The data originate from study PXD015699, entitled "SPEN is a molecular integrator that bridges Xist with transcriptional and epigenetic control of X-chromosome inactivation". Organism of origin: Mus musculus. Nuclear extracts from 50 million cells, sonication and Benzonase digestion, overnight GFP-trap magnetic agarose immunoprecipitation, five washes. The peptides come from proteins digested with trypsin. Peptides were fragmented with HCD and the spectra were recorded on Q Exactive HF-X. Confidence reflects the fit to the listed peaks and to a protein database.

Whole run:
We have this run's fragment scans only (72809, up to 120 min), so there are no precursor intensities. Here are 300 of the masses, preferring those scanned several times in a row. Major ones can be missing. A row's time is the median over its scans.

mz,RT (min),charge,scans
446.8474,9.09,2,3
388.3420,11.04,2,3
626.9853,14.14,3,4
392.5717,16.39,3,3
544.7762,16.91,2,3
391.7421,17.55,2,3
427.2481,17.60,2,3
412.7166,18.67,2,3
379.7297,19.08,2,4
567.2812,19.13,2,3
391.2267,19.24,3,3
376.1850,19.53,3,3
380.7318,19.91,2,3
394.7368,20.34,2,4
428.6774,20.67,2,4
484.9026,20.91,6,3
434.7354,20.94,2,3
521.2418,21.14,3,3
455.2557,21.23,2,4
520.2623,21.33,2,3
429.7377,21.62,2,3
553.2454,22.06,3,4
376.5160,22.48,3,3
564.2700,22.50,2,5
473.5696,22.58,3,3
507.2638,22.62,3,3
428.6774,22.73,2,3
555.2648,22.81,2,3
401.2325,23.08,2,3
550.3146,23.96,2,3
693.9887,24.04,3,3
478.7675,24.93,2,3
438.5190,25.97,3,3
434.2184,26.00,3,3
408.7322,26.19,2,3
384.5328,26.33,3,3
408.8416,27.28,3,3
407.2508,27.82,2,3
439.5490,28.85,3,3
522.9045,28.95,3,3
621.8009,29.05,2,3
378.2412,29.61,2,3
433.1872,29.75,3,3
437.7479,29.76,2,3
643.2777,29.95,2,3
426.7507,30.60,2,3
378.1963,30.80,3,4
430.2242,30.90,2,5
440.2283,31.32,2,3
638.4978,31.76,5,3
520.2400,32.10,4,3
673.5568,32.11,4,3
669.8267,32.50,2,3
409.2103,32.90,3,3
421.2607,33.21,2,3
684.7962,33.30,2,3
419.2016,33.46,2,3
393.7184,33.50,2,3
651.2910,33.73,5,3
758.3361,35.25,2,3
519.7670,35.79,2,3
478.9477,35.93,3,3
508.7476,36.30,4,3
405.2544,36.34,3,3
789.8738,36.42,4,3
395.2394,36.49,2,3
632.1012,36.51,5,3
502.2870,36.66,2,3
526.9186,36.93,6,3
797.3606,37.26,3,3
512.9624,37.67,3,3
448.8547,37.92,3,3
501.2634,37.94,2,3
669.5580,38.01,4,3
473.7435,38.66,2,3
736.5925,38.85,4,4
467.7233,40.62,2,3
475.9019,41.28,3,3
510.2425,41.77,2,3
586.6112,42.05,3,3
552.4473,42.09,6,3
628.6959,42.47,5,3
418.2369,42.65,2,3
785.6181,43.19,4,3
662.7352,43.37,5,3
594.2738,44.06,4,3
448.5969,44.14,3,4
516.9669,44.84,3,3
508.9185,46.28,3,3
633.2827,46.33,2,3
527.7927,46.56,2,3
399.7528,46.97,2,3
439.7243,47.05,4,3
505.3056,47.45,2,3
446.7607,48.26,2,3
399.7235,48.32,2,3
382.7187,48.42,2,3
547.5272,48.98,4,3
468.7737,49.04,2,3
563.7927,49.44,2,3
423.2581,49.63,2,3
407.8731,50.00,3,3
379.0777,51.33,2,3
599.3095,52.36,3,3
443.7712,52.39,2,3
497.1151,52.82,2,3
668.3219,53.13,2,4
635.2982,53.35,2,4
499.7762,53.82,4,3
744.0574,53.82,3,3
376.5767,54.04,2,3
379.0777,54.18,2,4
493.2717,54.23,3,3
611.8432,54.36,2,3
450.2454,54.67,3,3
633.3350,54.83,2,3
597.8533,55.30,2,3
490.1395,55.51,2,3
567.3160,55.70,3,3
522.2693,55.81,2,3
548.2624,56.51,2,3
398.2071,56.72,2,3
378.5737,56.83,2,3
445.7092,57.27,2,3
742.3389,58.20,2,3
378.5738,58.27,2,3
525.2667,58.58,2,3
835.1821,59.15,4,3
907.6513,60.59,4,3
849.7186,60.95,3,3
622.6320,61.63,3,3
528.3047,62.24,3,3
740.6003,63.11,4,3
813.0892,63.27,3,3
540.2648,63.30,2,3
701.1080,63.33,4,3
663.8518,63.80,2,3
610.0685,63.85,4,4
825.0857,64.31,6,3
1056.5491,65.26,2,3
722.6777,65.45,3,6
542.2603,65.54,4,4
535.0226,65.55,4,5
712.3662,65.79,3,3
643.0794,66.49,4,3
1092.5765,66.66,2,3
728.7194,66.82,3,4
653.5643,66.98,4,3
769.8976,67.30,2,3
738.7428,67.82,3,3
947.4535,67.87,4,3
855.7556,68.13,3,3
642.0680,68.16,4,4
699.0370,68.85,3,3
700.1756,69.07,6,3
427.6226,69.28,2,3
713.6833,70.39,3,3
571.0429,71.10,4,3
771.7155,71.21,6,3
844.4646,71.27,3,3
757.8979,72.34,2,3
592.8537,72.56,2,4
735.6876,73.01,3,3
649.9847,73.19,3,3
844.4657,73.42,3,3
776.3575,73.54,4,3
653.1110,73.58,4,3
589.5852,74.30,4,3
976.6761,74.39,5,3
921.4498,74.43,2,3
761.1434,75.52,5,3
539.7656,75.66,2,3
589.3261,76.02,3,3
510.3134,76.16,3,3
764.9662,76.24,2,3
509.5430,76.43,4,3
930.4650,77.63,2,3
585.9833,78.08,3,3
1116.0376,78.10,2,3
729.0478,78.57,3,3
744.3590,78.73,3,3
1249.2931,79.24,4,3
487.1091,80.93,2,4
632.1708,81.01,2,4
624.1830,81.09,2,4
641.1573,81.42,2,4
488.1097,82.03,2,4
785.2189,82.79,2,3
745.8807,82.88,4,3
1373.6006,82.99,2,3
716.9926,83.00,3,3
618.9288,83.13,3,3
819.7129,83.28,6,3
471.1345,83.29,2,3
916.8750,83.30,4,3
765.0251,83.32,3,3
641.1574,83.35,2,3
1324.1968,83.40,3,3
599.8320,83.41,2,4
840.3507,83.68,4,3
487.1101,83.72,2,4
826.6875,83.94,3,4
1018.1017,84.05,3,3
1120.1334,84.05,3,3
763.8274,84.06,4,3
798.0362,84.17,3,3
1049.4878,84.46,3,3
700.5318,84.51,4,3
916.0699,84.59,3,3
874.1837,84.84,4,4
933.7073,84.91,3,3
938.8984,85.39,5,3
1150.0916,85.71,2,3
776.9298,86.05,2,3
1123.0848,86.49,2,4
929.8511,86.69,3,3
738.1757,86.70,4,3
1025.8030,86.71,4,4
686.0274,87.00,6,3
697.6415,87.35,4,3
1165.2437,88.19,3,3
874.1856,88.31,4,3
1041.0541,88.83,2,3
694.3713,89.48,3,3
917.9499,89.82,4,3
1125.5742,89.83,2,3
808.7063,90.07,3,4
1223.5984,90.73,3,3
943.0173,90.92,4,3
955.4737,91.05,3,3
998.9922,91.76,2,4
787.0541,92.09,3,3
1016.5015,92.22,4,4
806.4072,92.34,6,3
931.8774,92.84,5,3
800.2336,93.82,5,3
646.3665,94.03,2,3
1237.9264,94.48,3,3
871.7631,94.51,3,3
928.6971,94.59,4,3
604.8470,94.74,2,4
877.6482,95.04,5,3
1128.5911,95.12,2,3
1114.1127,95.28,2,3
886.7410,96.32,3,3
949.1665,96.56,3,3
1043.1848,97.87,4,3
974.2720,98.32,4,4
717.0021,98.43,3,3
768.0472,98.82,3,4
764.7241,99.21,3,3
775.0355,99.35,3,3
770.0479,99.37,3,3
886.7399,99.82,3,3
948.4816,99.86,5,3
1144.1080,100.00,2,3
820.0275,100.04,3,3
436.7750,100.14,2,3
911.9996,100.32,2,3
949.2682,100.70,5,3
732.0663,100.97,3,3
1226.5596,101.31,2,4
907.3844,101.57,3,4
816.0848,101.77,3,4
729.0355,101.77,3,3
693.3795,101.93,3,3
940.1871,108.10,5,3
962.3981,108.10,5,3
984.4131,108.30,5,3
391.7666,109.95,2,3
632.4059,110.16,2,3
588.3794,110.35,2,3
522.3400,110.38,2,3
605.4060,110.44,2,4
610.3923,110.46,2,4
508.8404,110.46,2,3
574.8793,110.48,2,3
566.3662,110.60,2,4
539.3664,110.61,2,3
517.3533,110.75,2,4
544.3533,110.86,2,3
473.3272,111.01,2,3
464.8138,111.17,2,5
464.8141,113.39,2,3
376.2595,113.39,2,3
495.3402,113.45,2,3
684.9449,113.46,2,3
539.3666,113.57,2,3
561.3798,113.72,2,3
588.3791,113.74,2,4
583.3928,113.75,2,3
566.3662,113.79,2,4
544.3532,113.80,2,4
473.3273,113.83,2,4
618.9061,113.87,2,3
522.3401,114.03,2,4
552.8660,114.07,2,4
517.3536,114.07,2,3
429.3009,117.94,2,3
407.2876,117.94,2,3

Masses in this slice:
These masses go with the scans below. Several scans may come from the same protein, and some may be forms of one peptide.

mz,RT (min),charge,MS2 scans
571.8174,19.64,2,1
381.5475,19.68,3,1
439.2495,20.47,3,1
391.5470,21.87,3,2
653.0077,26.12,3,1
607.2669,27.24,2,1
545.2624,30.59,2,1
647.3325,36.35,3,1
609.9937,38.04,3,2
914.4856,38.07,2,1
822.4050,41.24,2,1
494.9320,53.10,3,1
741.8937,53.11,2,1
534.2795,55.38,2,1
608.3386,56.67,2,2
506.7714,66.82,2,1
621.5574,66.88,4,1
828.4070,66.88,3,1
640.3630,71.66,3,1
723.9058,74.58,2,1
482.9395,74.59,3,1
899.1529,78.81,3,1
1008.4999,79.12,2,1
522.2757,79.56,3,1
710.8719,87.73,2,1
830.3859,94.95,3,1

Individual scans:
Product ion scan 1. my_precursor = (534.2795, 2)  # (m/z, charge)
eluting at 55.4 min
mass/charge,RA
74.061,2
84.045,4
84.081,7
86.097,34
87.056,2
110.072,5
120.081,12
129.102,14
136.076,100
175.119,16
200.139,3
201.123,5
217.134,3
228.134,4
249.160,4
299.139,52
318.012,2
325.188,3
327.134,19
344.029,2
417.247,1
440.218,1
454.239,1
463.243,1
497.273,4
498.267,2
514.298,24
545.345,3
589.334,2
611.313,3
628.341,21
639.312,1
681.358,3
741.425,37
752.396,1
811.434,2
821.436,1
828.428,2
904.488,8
Interpreted peaks: {"imm(E-18)": 84.045, "imm(L/I)": 86.097, "imm(N)": 87.056, "imm(Y)": 136.076, "y1": 175.119, "internal-LN-28": 200.139, "internal-LN": 228.134, "a2": 299.139, "internal-LNP": 325.188, "b2": 327.134, "y3": 417.247, "b3": 440.218, "y4-17": 497.273, "y4": 514.298, "y5-17": 611.313, "y5": 628.341, "y6": 741.425, "y7": 904.488}
Interpretation: YYLNPLER (0.99)

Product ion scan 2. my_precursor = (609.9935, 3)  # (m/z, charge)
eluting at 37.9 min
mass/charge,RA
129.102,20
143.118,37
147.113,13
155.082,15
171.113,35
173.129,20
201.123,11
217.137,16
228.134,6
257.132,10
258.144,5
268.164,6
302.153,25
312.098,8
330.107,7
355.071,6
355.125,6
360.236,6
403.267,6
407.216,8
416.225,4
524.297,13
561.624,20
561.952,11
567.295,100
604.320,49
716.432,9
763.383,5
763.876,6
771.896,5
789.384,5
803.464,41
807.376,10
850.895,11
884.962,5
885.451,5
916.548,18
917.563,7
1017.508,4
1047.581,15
Interpreted peaks: {"y1-18": 129.102, "y1": 147.113, "b6^2+": 407.216, "prec-17^3+": 604.320, "b12^2+": 763.383, "y6": 789.384, "y7-17": 885.451}
Interpretation: REELERILEENNRK (0.90)
Probably mixed in: AVMISAIEKQK, 2+, precursor 609.35. Ions: b2 171.113, b3 302.153, y3 403.267, y6 716.432, y7 803.464, y8 916.548, y9 1047.581

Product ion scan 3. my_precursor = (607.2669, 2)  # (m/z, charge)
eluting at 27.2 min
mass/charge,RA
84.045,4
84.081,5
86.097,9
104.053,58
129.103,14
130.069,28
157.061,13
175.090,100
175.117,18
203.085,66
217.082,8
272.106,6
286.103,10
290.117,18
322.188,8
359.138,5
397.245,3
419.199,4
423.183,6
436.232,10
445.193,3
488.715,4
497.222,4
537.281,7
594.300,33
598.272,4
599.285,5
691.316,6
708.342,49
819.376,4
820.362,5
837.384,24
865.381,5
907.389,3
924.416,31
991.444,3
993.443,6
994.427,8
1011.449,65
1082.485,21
Interpreted peaks: {"imm(E-18)": 84.045, "imm(M)": 104.053, "a2": 175.090, "y1": 175.117, "b2": 203.085, "internal-SE": 217.082, "b3-18": 272.106, "b3": 290.117, "y2": 322.188, "b4-18": 359.138, "y7^2+": 419.199, "y3": 436.232, "y9-18^2+": 497.222, "y4": 537.281, "y5": 594.300, "y6-17": 691.316, "y6": 708.342, "y7-18": 819.376, "y7-17": 820.362, "y7": 837.384, "y8-17": 907.389, "y8": 924.416, "y9-18": 993.443, "y9-17": 994.427, "y9": 1011.449, "y10": 1082.485}
Interpretation: MASSENGTNFR (0.99)

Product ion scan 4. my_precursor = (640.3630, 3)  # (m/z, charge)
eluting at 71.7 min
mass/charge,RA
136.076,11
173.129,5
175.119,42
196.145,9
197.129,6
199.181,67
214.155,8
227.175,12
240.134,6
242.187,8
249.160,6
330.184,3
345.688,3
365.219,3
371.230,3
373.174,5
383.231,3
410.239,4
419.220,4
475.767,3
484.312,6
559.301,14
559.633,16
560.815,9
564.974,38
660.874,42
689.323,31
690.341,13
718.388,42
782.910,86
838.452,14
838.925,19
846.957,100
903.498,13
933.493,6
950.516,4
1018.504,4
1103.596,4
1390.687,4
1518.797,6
Interpreted peaks: {"y1": 175.119, "a2": 199.181, "b2": 227.175, "internal-IK": 242.187, "y5^2+": 345.688, "internal-IKE": 371.230, "internal-KED": 373.174, "y6^2+": 419.220, "y7^2+": 475.767, "b4": 484.312, "y9^2+": 560.815, "y14^3+": 564.974, "y11^2+": 660.874, "y12^2+": 718.388, "y13^2+": 782.910, "y14^2+": 846.957, "y15^2+": 903.498, "y7-17": 933.493, "y7": 950.516, "y9-17": 1103.596}
Interpretation: IIKEDSLGILFPFRDR (0.99)

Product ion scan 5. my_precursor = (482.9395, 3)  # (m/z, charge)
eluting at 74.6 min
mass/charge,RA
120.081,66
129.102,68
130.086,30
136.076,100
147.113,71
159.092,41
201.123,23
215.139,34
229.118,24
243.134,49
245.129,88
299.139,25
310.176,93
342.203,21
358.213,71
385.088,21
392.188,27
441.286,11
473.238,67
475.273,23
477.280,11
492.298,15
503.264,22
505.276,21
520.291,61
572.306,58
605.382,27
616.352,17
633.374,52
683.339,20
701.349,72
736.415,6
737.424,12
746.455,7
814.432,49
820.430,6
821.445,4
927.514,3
Interpreted peaks: {"imm(F)": 120.081, "y1-18": 129.102, "y1-17": 130.086, "imm(Y)": 136.076, "y1": 147.113, "internal-EV-28": 201.123, "internal-LE-28": 215.139, "internal-EV": 229.118, "internal-LE": 243.134, "internal-FP": 245.129, "y2": 310.176, "internal-LEV": 342.203, "internal-PFI": 358.213, "y3": 473.238, "a4": 492.298, "b4-17": 503.264, "internal-FPFI": 505.276, "b4": 520.291, "y4": 572.306, "a5": 605.382, "b5-17": 616.352, "b5": 633.374, "y5-18": 683.339, "y5": 701.349, "b6": 746.455, "y6": 814.432, "y7": 927.514}
Interpretation: KFPFILEVYYK (0.99)

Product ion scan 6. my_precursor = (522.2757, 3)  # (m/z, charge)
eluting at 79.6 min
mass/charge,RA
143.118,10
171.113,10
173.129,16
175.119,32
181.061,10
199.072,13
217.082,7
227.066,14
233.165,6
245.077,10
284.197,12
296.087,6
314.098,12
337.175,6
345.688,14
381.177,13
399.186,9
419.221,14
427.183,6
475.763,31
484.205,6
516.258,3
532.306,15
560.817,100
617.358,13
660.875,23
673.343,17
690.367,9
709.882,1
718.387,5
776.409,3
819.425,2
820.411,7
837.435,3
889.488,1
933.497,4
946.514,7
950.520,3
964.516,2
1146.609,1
Relative to scan 4, the neutral mass is about 354.26 Da lighter. Shared peaks include that scan's y1, y5^2+, y6^2+, y7, y7^2+, y9^2+, y11^2+ and y12^2+.
Interpreted peaks: {"internal-LG-28": 143.118, "internal-LG": 171.113, "y1": 175.119, "a2": 217.082, "b2-18": 227.066, "b2": 245.077, "internal-LGI": 284.197, "b3-18": 314.098, "y5-17^2+": 337.175, "y5^2+": 345.688, "y6^2+": 419.221, "b4-18": 427.183, "y7^2+": 475.763, "b5-18": 484.205, "internal-PFRD": 516.258, "y8^2+": 532.306, "y9^2+": 560.817, "y10^2+": 617.358, "y11^2+": 660.875, "y5-17": 673.343, "y5": 690.367, "y12^2+": 718.387, "y6-18": 819.425, "y6-17": 820.411, "y6": 837.435, "y7-17": 933.497, "y7": 950.520}
Interpretation: EDSLGILFPFRDR (0.99)

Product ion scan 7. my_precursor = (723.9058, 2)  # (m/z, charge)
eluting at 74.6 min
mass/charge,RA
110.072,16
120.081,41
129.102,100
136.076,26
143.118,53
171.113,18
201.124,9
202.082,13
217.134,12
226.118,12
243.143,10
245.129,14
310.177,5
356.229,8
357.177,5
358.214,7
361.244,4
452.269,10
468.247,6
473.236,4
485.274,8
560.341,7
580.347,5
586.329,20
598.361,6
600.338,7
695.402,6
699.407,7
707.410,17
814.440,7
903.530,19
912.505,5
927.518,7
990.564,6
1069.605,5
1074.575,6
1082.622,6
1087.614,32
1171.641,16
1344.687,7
Same neutral mass as scan 5, at another charge and at about the same time. Shared peaks include scan 5's y2, y3, y6 and y7.
Interpreted peaks: {"imm(F)": 120.081, "y1-18": 129.102, "imm(Y)": 136.076, "y2": 310.177, "internal-PFI": 358.214, "y3": 473.236, "y9^2+": 586.329, "internal-PFILE": 600.338, "internal-PFILEV": 699.407, "y6": 814.440, "y7": 927.518, "y8": 1074.575, "y9": 1171.641}
Interpretation: KFPFILEVYYK (0.99)

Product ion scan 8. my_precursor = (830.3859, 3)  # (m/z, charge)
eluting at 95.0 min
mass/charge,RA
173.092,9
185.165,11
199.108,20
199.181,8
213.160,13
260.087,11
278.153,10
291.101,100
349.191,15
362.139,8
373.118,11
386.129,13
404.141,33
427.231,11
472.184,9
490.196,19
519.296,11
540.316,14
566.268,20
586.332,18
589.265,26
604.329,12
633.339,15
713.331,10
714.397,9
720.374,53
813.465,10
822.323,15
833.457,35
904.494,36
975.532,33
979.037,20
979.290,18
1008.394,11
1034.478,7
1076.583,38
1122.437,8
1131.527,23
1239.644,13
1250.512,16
Interpreted peaks: {"internal-TA": 173.092, "internal-SGD": 260.087, "y2": 278.153, "y3": 349.191, "b5-18": 386.129, "b5": 404.141, "y5": 519.296, "y6": 633.339, "y7": 720.374, "b9": 822.323, "y8": 833.457, "y9": 904.494, "y10": 975.532, "b10": 1008.394, "y11": 1076.583, "b11": 1122.437, "y12": 1239.644, "b12": 1250.512}
Interpretation: SGSGDPSSFWNQYTAALSNGLAMK (0.99)

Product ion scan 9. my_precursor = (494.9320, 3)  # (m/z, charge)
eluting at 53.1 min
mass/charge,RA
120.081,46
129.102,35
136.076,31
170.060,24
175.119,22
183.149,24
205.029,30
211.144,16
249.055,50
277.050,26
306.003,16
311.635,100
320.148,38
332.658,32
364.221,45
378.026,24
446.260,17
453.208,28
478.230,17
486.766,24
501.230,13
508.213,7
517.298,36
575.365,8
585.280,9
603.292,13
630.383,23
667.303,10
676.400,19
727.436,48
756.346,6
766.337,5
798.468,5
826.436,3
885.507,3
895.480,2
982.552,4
Interpreted peaks: {"y1-18": 129.102, "y7^2+": 364.221, "y4": 446.260, "b5": 501.230, "y5": 517.298, "y6": 630.383, "b7-18": 667.303, "y7": 727.436, "b8": 756.346, "y8": 798.468, "y9": 885.507, "y10": 982.552}
Interpretation: LGNSEPSAPLAGLEK (0.99)

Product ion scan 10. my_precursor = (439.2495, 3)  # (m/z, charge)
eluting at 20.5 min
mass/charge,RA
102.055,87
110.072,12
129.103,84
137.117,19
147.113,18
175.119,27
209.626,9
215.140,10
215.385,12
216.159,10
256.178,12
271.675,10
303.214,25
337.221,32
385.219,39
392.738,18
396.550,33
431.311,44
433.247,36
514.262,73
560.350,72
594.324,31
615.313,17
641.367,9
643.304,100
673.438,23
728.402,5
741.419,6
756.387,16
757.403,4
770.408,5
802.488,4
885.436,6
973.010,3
Interpreted peaks: {"imm(E)": 102.055, "y1-18": 129.103, "y1": 147.113, "y3^2+": 216.159, "b2": 256.178, "y4-18^2+": 271.675, "y2": 303.214, "y5^2+": 337.221, "b3": 385.219, "y6-18^2+": 392.738, "y3": 431.311, "prec-18^3+": 433.247, "b4": 514.262, "y4": 560.350, "a5": 615.313, "b5": 643.304, "y5": 673.438, "b6": 756.387, "y6": 802.488, "b7": 885.436}
Interpretation: RVEEELEKRK (0.99)

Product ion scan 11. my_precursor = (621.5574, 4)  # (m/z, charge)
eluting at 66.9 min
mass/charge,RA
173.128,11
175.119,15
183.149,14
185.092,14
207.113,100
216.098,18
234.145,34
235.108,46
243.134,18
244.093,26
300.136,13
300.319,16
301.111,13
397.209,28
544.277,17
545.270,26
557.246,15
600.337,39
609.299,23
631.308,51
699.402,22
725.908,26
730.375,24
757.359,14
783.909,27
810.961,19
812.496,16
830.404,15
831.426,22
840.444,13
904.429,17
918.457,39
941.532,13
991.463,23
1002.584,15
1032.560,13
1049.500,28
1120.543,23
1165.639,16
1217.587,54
Interpreted peaks: {"a2": 207.113, "y2": 234.145, "b2": 235.108, "internal-PAM": 300.136, "y3": 397.209, "y4": 544.277, "y11^2+": 609.299, "y5": 631.308, "y6": 730.375, "y7": 831.426, "y8": 918.457, "b9": 991.463, "y9": 1049.500, "y10": 1120.543, "y11": 1217.587}
Interpretation: FSFANHSSLFKPAMSTVSFYSK (0.99)

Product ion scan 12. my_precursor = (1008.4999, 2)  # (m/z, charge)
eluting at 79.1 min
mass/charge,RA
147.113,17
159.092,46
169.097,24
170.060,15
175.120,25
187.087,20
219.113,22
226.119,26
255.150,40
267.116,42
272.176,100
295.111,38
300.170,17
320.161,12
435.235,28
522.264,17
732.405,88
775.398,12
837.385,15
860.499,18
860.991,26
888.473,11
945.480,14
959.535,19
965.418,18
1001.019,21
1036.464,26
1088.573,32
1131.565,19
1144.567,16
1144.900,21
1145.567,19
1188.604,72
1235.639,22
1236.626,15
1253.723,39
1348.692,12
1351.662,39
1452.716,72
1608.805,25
Interpreted peaks: {"y1": 175.120, "a2": 267.116, "b2": 295.111, "y3": 435.235, "y4": 522.264, "y6": 732.405, "y8": 959.535, "y10": 1131.565, "y11": 1188.604, "y12": 1351.662, "y13": 1452.716, "y15": 1608.805}
Interpretation: YMIGVTYGGDNIPLSPYR (0.99)

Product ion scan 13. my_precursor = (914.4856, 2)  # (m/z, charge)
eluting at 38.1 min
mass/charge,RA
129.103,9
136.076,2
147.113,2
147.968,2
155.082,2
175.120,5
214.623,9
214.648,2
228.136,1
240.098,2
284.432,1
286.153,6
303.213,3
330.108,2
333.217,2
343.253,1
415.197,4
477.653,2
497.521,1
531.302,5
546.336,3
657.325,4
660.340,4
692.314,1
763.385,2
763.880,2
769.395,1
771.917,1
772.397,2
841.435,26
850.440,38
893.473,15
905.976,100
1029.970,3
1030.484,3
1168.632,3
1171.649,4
Interpreted peaks: {"y1-18": 129.103, "y1": 147.113, "b2": 286.153, "y2": 303.213, "b3": 415.197, "y4": 531.302, "b5": 657.325, "y5": 660.340, "b12^2+": 763.385, "b12^2+ isotope": 763.880, "y12^2+": 771.917, "b13^2+": 841.435, "prec-17^2+": 905.976, "b9": 1168.632, "y9": 1171.649}
Interpretation: REELERILEENNRK (0.99)

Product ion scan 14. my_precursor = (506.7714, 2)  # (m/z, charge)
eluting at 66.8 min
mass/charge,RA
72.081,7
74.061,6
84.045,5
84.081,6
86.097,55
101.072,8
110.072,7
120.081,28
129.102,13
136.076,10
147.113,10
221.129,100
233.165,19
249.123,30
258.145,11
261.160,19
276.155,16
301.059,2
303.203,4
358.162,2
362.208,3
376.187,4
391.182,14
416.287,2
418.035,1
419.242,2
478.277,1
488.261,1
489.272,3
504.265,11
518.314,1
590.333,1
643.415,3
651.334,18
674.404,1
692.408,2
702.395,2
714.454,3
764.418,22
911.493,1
Interpreted peaks: {"a1": 74.061, "imm(E-18)": 84.045, "imm(K-17)": 84.081, "imm(L/I)": 86.097, "imm(F)": 120.081, "y1-18": 129.102, "y1": 147.113, "a2": 221.129, "internal-FL-28": 233.165, "b2": 249.123, "y2-18": 258.145, "internal-FL": 261.160, "y2": 276.155, "internal-IDE": 358.162, "b3": 362.208, "internal-FID": 376.187, "y3": 391.182, "internal-LFID": 489.272, "y4": 504.265, "y5": 651.334, "y6": 764.418, "y7": 911.493}
Interpretation: TFLFIDEK (0.99)

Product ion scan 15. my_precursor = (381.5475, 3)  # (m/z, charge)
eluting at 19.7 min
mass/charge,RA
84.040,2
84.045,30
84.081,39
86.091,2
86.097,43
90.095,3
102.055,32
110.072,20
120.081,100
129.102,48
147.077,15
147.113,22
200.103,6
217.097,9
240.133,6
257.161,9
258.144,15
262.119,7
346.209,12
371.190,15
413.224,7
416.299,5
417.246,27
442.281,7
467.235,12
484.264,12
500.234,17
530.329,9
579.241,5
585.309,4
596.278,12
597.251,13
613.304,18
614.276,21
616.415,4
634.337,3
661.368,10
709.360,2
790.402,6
Interpreted peaks: {"imm(E-18)": 84.045, "imm(K-17)": 84.081, "imm(L/I)": 86.097, "imm(E)": 102.055, "y1-18": 129.102, "y1": 147.113, "y2-18": 257.161, "y2-17": 258.144, "y3": 346.209, "b3": 413.224, "y4": 417.246, "b4-17": 467.235, "b4": 484.264, "y5": 530.329, "a5": 585.309, "b5-17": 596.278, "b5": 613.304, "b6-17": 709.360}
Interpretation: QRQAELAAQK (0.99)

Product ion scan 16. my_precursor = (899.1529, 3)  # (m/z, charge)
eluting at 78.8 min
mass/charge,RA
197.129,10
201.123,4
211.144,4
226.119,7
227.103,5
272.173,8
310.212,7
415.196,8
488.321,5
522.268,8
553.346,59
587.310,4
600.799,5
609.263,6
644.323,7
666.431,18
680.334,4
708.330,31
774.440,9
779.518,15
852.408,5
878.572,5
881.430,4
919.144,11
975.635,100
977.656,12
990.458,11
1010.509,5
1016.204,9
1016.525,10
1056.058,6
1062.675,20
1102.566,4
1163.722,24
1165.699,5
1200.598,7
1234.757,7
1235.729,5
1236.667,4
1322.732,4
Interpreted peaks: {"internal-VP": 197.129, "internal-LS": 201.123, "internal-PL": 211.144, "internal-PQ": 226.119, "y2": 272.173, "internal-PVL": 310.212, "y9^2+": 488.321, "internal-PTSHV": 522.268, "y5": 553.346, "b12^2+": 600.799, "b6": 609.263, "b13^2+": 644.323, "y6": 666.431, "a7": 680.334, "b7": 708.330, "y7": 779.518, "b18-17^2+": 852.408, "y8": 878.572, "y9": 975.635, "b10": 990.458, "y10": 1062.675, "y11": 1163.722, "b12": 1200.598, "y12": 1234.757}
Interpretation: DAPTSHVPQGPLSSSATSPVLLPALPR (0.99)

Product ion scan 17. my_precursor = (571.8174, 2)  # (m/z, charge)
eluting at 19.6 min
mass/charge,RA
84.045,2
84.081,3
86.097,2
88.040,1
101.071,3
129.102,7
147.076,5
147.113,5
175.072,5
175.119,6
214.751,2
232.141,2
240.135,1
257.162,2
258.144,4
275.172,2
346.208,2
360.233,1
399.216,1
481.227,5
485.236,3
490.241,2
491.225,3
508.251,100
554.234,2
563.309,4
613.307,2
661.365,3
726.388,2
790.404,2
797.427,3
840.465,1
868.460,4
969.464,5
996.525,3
The same neutral mass as scan 15, at another charge and at about the same time. The peaks in common include scan 15's b5, y1 and y3.
Interpreted peaks: {"imm(E-18)": 84.045, "imm(K-17)": 84.081, "imm(L/I)": 86.097, "a1": 101.071, "y1-18": 129.102, "y1": 147.113, "y2-18": 257.162, "y2-17": 258.144, "y2": 275.172, "y3": 346.208, "b7^2+": 399.216, "prec-17^2+": 563.309, "b5": 613.307, "b6": 726.388, "b7": 797.427, "y8-18": 840.465, "b8": 868.460, "b9": 996.525}
Interpretation: QRQAELAAQK (0.99)

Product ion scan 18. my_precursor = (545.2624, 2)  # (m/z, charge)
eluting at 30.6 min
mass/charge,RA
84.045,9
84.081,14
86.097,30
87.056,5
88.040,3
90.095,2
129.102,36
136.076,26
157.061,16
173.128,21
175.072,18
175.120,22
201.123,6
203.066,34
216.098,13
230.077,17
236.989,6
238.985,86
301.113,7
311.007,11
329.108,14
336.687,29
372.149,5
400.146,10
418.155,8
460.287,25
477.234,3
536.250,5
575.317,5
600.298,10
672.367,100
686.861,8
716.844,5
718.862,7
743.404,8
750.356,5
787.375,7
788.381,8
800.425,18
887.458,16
Interpreted peaks: {"imm(L/I)": 86.097, "imm(D)": 88.040, "a2": 175.072, "y1": 175.120, "b2": 203.066, "internal-SGA": 216.098, "b4-18": 329.108, "y6^2+": 336.687, "b5-18": 400.146, "b5": 418.155, "y4": 460.287, "y5": 575.317, "y6": 672.367, "y7": 743.404, "y8": 800.425, "y9": 887.458}
Interpretation: SDSGAPDLATR (0.99)

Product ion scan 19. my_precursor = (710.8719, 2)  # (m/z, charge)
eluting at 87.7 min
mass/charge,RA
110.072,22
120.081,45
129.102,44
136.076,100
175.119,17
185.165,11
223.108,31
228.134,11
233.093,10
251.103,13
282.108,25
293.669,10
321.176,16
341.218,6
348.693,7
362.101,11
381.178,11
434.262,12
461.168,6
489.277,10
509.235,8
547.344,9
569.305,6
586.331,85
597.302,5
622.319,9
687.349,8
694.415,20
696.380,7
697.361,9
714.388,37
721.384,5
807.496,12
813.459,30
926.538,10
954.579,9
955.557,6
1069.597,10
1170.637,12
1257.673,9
Interpreted peaks: {"imm(F)": 120.081, "y1-18": 129.102, "imm(Y)": 136.076, "a2": 223.108, "b2-18": 233.093, "b2": 251.103, "y3": 321.176, "y4": 434.262, "y5": 547.344, "y6": 694.415, "y7": 807.496, "y8": 954.579, "y9": 1069.597, "y10": 1170.637, "y11": 1257.673}
Interpretation: YSTDFIFLLSSK (0.99)

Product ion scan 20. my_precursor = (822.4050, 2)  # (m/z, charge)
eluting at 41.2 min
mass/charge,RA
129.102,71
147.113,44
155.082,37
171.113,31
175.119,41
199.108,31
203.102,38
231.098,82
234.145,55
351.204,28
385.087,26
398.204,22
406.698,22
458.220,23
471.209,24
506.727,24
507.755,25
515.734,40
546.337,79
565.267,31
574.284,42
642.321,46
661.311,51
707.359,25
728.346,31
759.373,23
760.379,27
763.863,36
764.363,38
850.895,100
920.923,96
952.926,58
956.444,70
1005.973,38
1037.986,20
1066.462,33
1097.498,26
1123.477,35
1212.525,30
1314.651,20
Interpreted peaks: {"y1-18": 129.102, "y1": 147.113, "a2": 203.102, "b2": 231.098, "y2": 234.145, "y5": 574.284, "y6": 661.311, "y13^2+": 707.359, "y7": 760.379, "y12": 1314.651}
Interpretation: TEVNGFVHVSPQDSK (0.99)

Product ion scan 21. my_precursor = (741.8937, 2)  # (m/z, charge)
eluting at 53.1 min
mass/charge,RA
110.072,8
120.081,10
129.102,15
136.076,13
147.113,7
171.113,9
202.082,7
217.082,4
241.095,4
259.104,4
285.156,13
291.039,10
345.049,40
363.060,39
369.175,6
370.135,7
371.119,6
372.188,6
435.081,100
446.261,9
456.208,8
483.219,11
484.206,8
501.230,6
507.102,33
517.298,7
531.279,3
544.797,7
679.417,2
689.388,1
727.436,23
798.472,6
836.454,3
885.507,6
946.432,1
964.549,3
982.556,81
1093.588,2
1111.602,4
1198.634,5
The same neutral mass as scan 9, at another charge and at about the same time. The peaks in common include scan 9's b5, y4, y5, y7, y8, y9 and y10.
Interpreted peaks: {"y1-18": 129.102, "y1": 147.113, "b2": 171.113, "internal-GNS-18": 241.095, "internal-GNS": 259.104, "b3": 285.156, "b4": 372.188, "y4": 446.261, "b5-18": 483.219, "b5-17": 484.206, "b5": 501.230, "y5": 517.298, "y7": 727.436, "y8": 798.472, "y9": 885.507, "y10-18": 964.549, "y10": 982.556, "y11-18": 1093.588, "y11": 1111.602, "y12": 1198.634}
Interpretation: LGNSEPSAPLAGLEK (0.99)

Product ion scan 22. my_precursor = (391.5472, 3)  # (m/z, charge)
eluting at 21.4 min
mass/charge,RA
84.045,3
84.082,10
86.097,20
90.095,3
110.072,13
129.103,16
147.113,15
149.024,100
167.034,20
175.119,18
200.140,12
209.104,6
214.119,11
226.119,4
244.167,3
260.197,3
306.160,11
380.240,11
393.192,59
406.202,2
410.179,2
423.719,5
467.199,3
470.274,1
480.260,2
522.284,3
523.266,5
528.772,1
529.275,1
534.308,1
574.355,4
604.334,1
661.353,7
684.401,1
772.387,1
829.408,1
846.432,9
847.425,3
Interpreted peaks: {"imm(Q-17)": 84.045, "imm(L/I)": 86.097, "imm(H)": 110.072, "b2": 214.119, "y3": 380.240, "internal-QGSH": 410.179, "y8^2+": 423.719, "y9^2+": 480.260, "y10-17^2+": 528.772, "y10-17^2+ isotope": 529.275, "y5": 604.334, "y6": 661.353, "y7-17": 772.387, "y8-17": 829.408, "y8": 846.432}
Interpretation: VNIGQGSHPQK[+8.0142] (0.99)

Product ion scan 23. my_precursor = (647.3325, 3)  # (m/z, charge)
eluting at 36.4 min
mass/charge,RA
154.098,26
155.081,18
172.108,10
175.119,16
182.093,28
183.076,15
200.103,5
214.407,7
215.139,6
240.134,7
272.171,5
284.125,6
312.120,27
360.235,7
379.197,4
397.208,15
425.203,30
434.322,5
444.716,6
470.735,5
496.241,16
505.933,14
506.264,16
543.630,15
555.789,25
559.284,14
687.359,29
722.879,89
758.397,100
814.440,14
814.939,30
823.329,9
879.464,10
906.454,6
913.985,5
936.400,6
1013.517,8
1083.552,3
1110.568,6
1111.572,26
Interpreted peaks: {"a2": 155.081, "internal-AQ-28": 172.108, "b2": 183.076, "internal-AQ": 200.103, "a3": 284.125, "b3": 312.120, "a4": 397.208, "b4": 425.203, "b5": 496.241, "y14^3+": 543.630, "y9^2+": 559.284, "y11^2+": 687.359, "y12^2+": 722.879, "y13^2+": 758.397, "y14^2+": 814.939, "y15^2+": 879.464}
Interpretation: [-17.0265]-QAELAAQKAREEEERAK (0.90)

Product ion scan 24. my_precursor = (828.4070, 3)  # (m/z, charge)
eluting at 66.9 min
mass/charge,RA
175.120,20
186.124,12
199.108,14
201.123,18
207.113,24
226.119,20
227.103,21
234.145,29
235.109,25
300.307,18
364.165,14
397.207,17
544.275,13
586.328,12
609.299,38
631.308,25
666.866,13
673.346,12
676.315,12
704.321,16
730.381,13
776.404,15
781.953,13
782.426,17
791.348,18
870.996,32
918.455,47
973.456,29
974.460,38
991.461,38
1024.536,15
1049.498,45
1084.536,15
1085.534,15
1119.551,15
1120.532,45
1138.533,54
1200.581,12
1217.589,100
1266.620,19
Same neutral mass as scan 11, in a different charge state and at about the same time. Shared peaks include scan 11's y4, y5, y6, y8, y9, y10, y11 and y11^2+.
Interpreted peaks: {"y3^2+": 199.108, "internal-SL": 201.123, "a2": 207.113, "y2": 234.145, "b2": 235.109, "b3-18": 364.165, "y3": 397.207, "y4": 544.275, "y11^2+": 609.299, "y5": 631.308, "y12^2+": 673.346, "b6": 704.321, "y6": 730.381, "b7": 791.348, "y8": 918.455, "b9-18": 973.456, "b9": 991.461, "y9": 1049.498, "y10": 1120.532, "b10": 1138.533, "y11-17": 1200.581, "y11": 1217.589, "b11": 1266.620}
Interpretation: FSFANHSSLFKPAMSTVSFYSK (0.99)

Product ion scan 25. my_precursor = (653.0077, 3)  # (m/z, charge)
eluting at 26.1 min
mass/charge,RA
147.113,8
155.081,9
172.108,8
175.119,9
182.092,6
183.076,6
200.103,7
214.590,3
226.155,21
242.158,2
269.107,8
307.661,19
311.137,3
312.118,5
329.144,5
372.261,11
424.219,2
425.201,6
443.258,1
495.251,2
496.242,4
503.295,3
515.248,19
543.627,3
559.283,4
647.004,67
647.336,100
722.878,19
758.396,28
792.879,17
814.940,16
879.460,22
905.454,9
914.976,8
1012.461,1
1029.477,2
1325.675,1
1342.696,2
Relative to scan 23, the neutral mass is about 17.03 Da heavier. The peaks in common include scan 23's y9^2+, y12^2+, y13^2+, y14^2+, y14^3+ and y15^2+. Shifted by that mass: scan 23's b2 to 200.103, b3 to 329.144.
Interpreted peaks: {"y1": 147.113, "a2": 172.108, "b2-18": 182.092, "b2-17": 183.076, "b2": 200.103, "b3-18": 311.137, "b3-17": 312.118, "b3": 329.144, "b4-18": 424.219, "b4-17": 425.201, "b5-18": 495.251, "b5-17": 496.242, "y4": 503.295, "y8-17^2+": 515.248, "y14^3+": 543.627, "y9^2+": 559.283, "prec-18^3+": 647.004, "prec-17^3+": 647.336, "y12^2+": 722.878, "y13^2+": 758.396, "y14^2+": 814.940, "y15^2+": 879.460, "y16^2+": 914.976, "b12": 1325.675}
Interpretation: QAELAAQKAREEEERAK (0.99)

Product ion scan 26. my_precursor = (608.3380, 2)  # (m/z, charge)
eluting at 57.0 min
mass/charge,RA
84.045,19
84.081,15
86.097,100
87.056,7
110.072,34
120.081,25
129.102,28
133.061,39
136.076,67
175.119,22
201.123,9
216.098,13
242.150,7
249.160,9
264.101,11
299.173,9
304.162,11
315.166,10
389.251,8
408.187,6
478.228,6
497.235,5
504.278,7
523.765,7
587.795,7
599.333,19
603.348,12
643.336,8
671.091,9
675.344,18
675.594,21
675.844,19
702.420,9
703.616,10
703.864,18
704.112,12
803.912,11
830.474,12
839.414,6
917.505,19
Interpreted peaks: {"imm(Q-17)": 84.045, "imm(L/I)": 86.097, "y1": 175.119, "internal-SGA": 216.098, "b3": 299.173, "internal-GLSG": 315.166, "y3": 389.251, "b6-17": 497.235, "y4": 504.278, "prec-18^2+": 599.333, "y5": 603.348, "y6": 702.420, "y8": 830.474, "y9": 917.505}
Interpretation: QGLSGAVVDLTR (0.99)

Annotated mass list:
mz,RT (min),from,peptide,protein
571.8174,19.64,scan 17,QRQAELAAQK,Arglu1
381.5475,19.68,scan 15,QRQAELAAQK,Arglu1
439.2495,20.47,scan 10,RVEEELEKRK,Arglu1
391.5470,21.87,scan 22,VNIGQGSHPQK[+8.0142],Flnb
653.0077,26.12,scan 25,QAELAAQKAREEEERAK,Arglu1
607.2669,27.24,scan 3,MASSENGTNFR,Sall1
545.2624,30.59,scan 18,SDSGAPDLATR,Sall1
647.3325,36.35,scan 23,[-17.0265]-QAELAAQKAREEEERAK,Arglu1
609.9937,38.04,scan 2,REELERILEENNRK,Arglu1
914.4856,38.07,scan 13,REELERILEENNRK,Arglu1
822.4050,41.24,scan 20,TEVNGFVHVSPQDSK,Sall1
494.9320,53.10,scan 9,LGNSEPSAPLAGLEK,Sall1
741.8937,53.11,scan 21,LGNSEPSAPLAGLEK,Sall1
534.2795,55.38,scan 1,YYLNPLER,Esco2
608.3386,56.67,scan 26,QGLSGAVVDLTR,Rad54b
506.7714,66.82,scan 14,TFLFIDEK,Esco2
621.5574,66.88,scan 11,FSFANHSSLFKPAMSTVSFYSK,Esco2
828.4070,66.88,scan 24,FSFANHSSLFKPAMSTVSFYSK,Esco2
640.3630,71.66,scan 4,IIKEDSLGILFPFRDR,Sall1
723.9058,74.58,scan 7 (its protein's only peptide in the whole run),KFPFILEVYYK,Cebpzos (rests on one peptide)
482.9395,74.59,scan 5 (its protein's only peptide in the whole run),KFPFILEVYYK,Cebpzos (rests on one peptide)
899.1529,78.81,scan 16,DAPTSHVPQGPLSSSATSPVLLPALPR,Sall1
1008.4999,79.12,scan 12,YMIGVTYGGDNIPLSPYR,Flnb
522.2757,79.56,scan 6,EDSLGILFPFRDR,Sall1
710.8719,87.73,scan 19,YSTDFIFLLSSK,Rad54b
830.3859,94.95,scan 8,SGSGDPSSFWNQYTAALSNGLAMK,Sall1

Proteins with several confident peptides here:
- Scans 1, 11, 14 and 24: 3 peptides of N-acetyltransferase ESCO2 (Esco2, Q8CIB9). These scans cover residues 78-99, 102-109 and 475-482 of its 592 residues.
- Scans 2, 10, 13, 15, 17, 23 and 25: 4 peptides of Arginine and glutamate-rich protein 1 (Arglu1, Q3UL36). These scans cover residues 139-148 and 177-209 of its 271 residues.
- Scans 3, 4, 6, 8, 9, 16, 18, 20 and 21: 8 peptides of Sal-like protein 1 (Sall1, Q9ER74). These scans cover residues 594-604, 979-994, 1086-1127, 1224-1247 and 1283-1308 of its 1322 residues.
- Scans 12 and 22: 2 peptides of Filamin-B (Flnb, Q80X90). These scans cover residues 734-744 and 1588-1605 of its 2602 residues.
- Scans 19 and 26: 2 peptides of DNA repair and recombination protein RAD54B (Rad54b, Q6PFE3). These scans cover residues 688-699 and 764-775 of its 886 residues.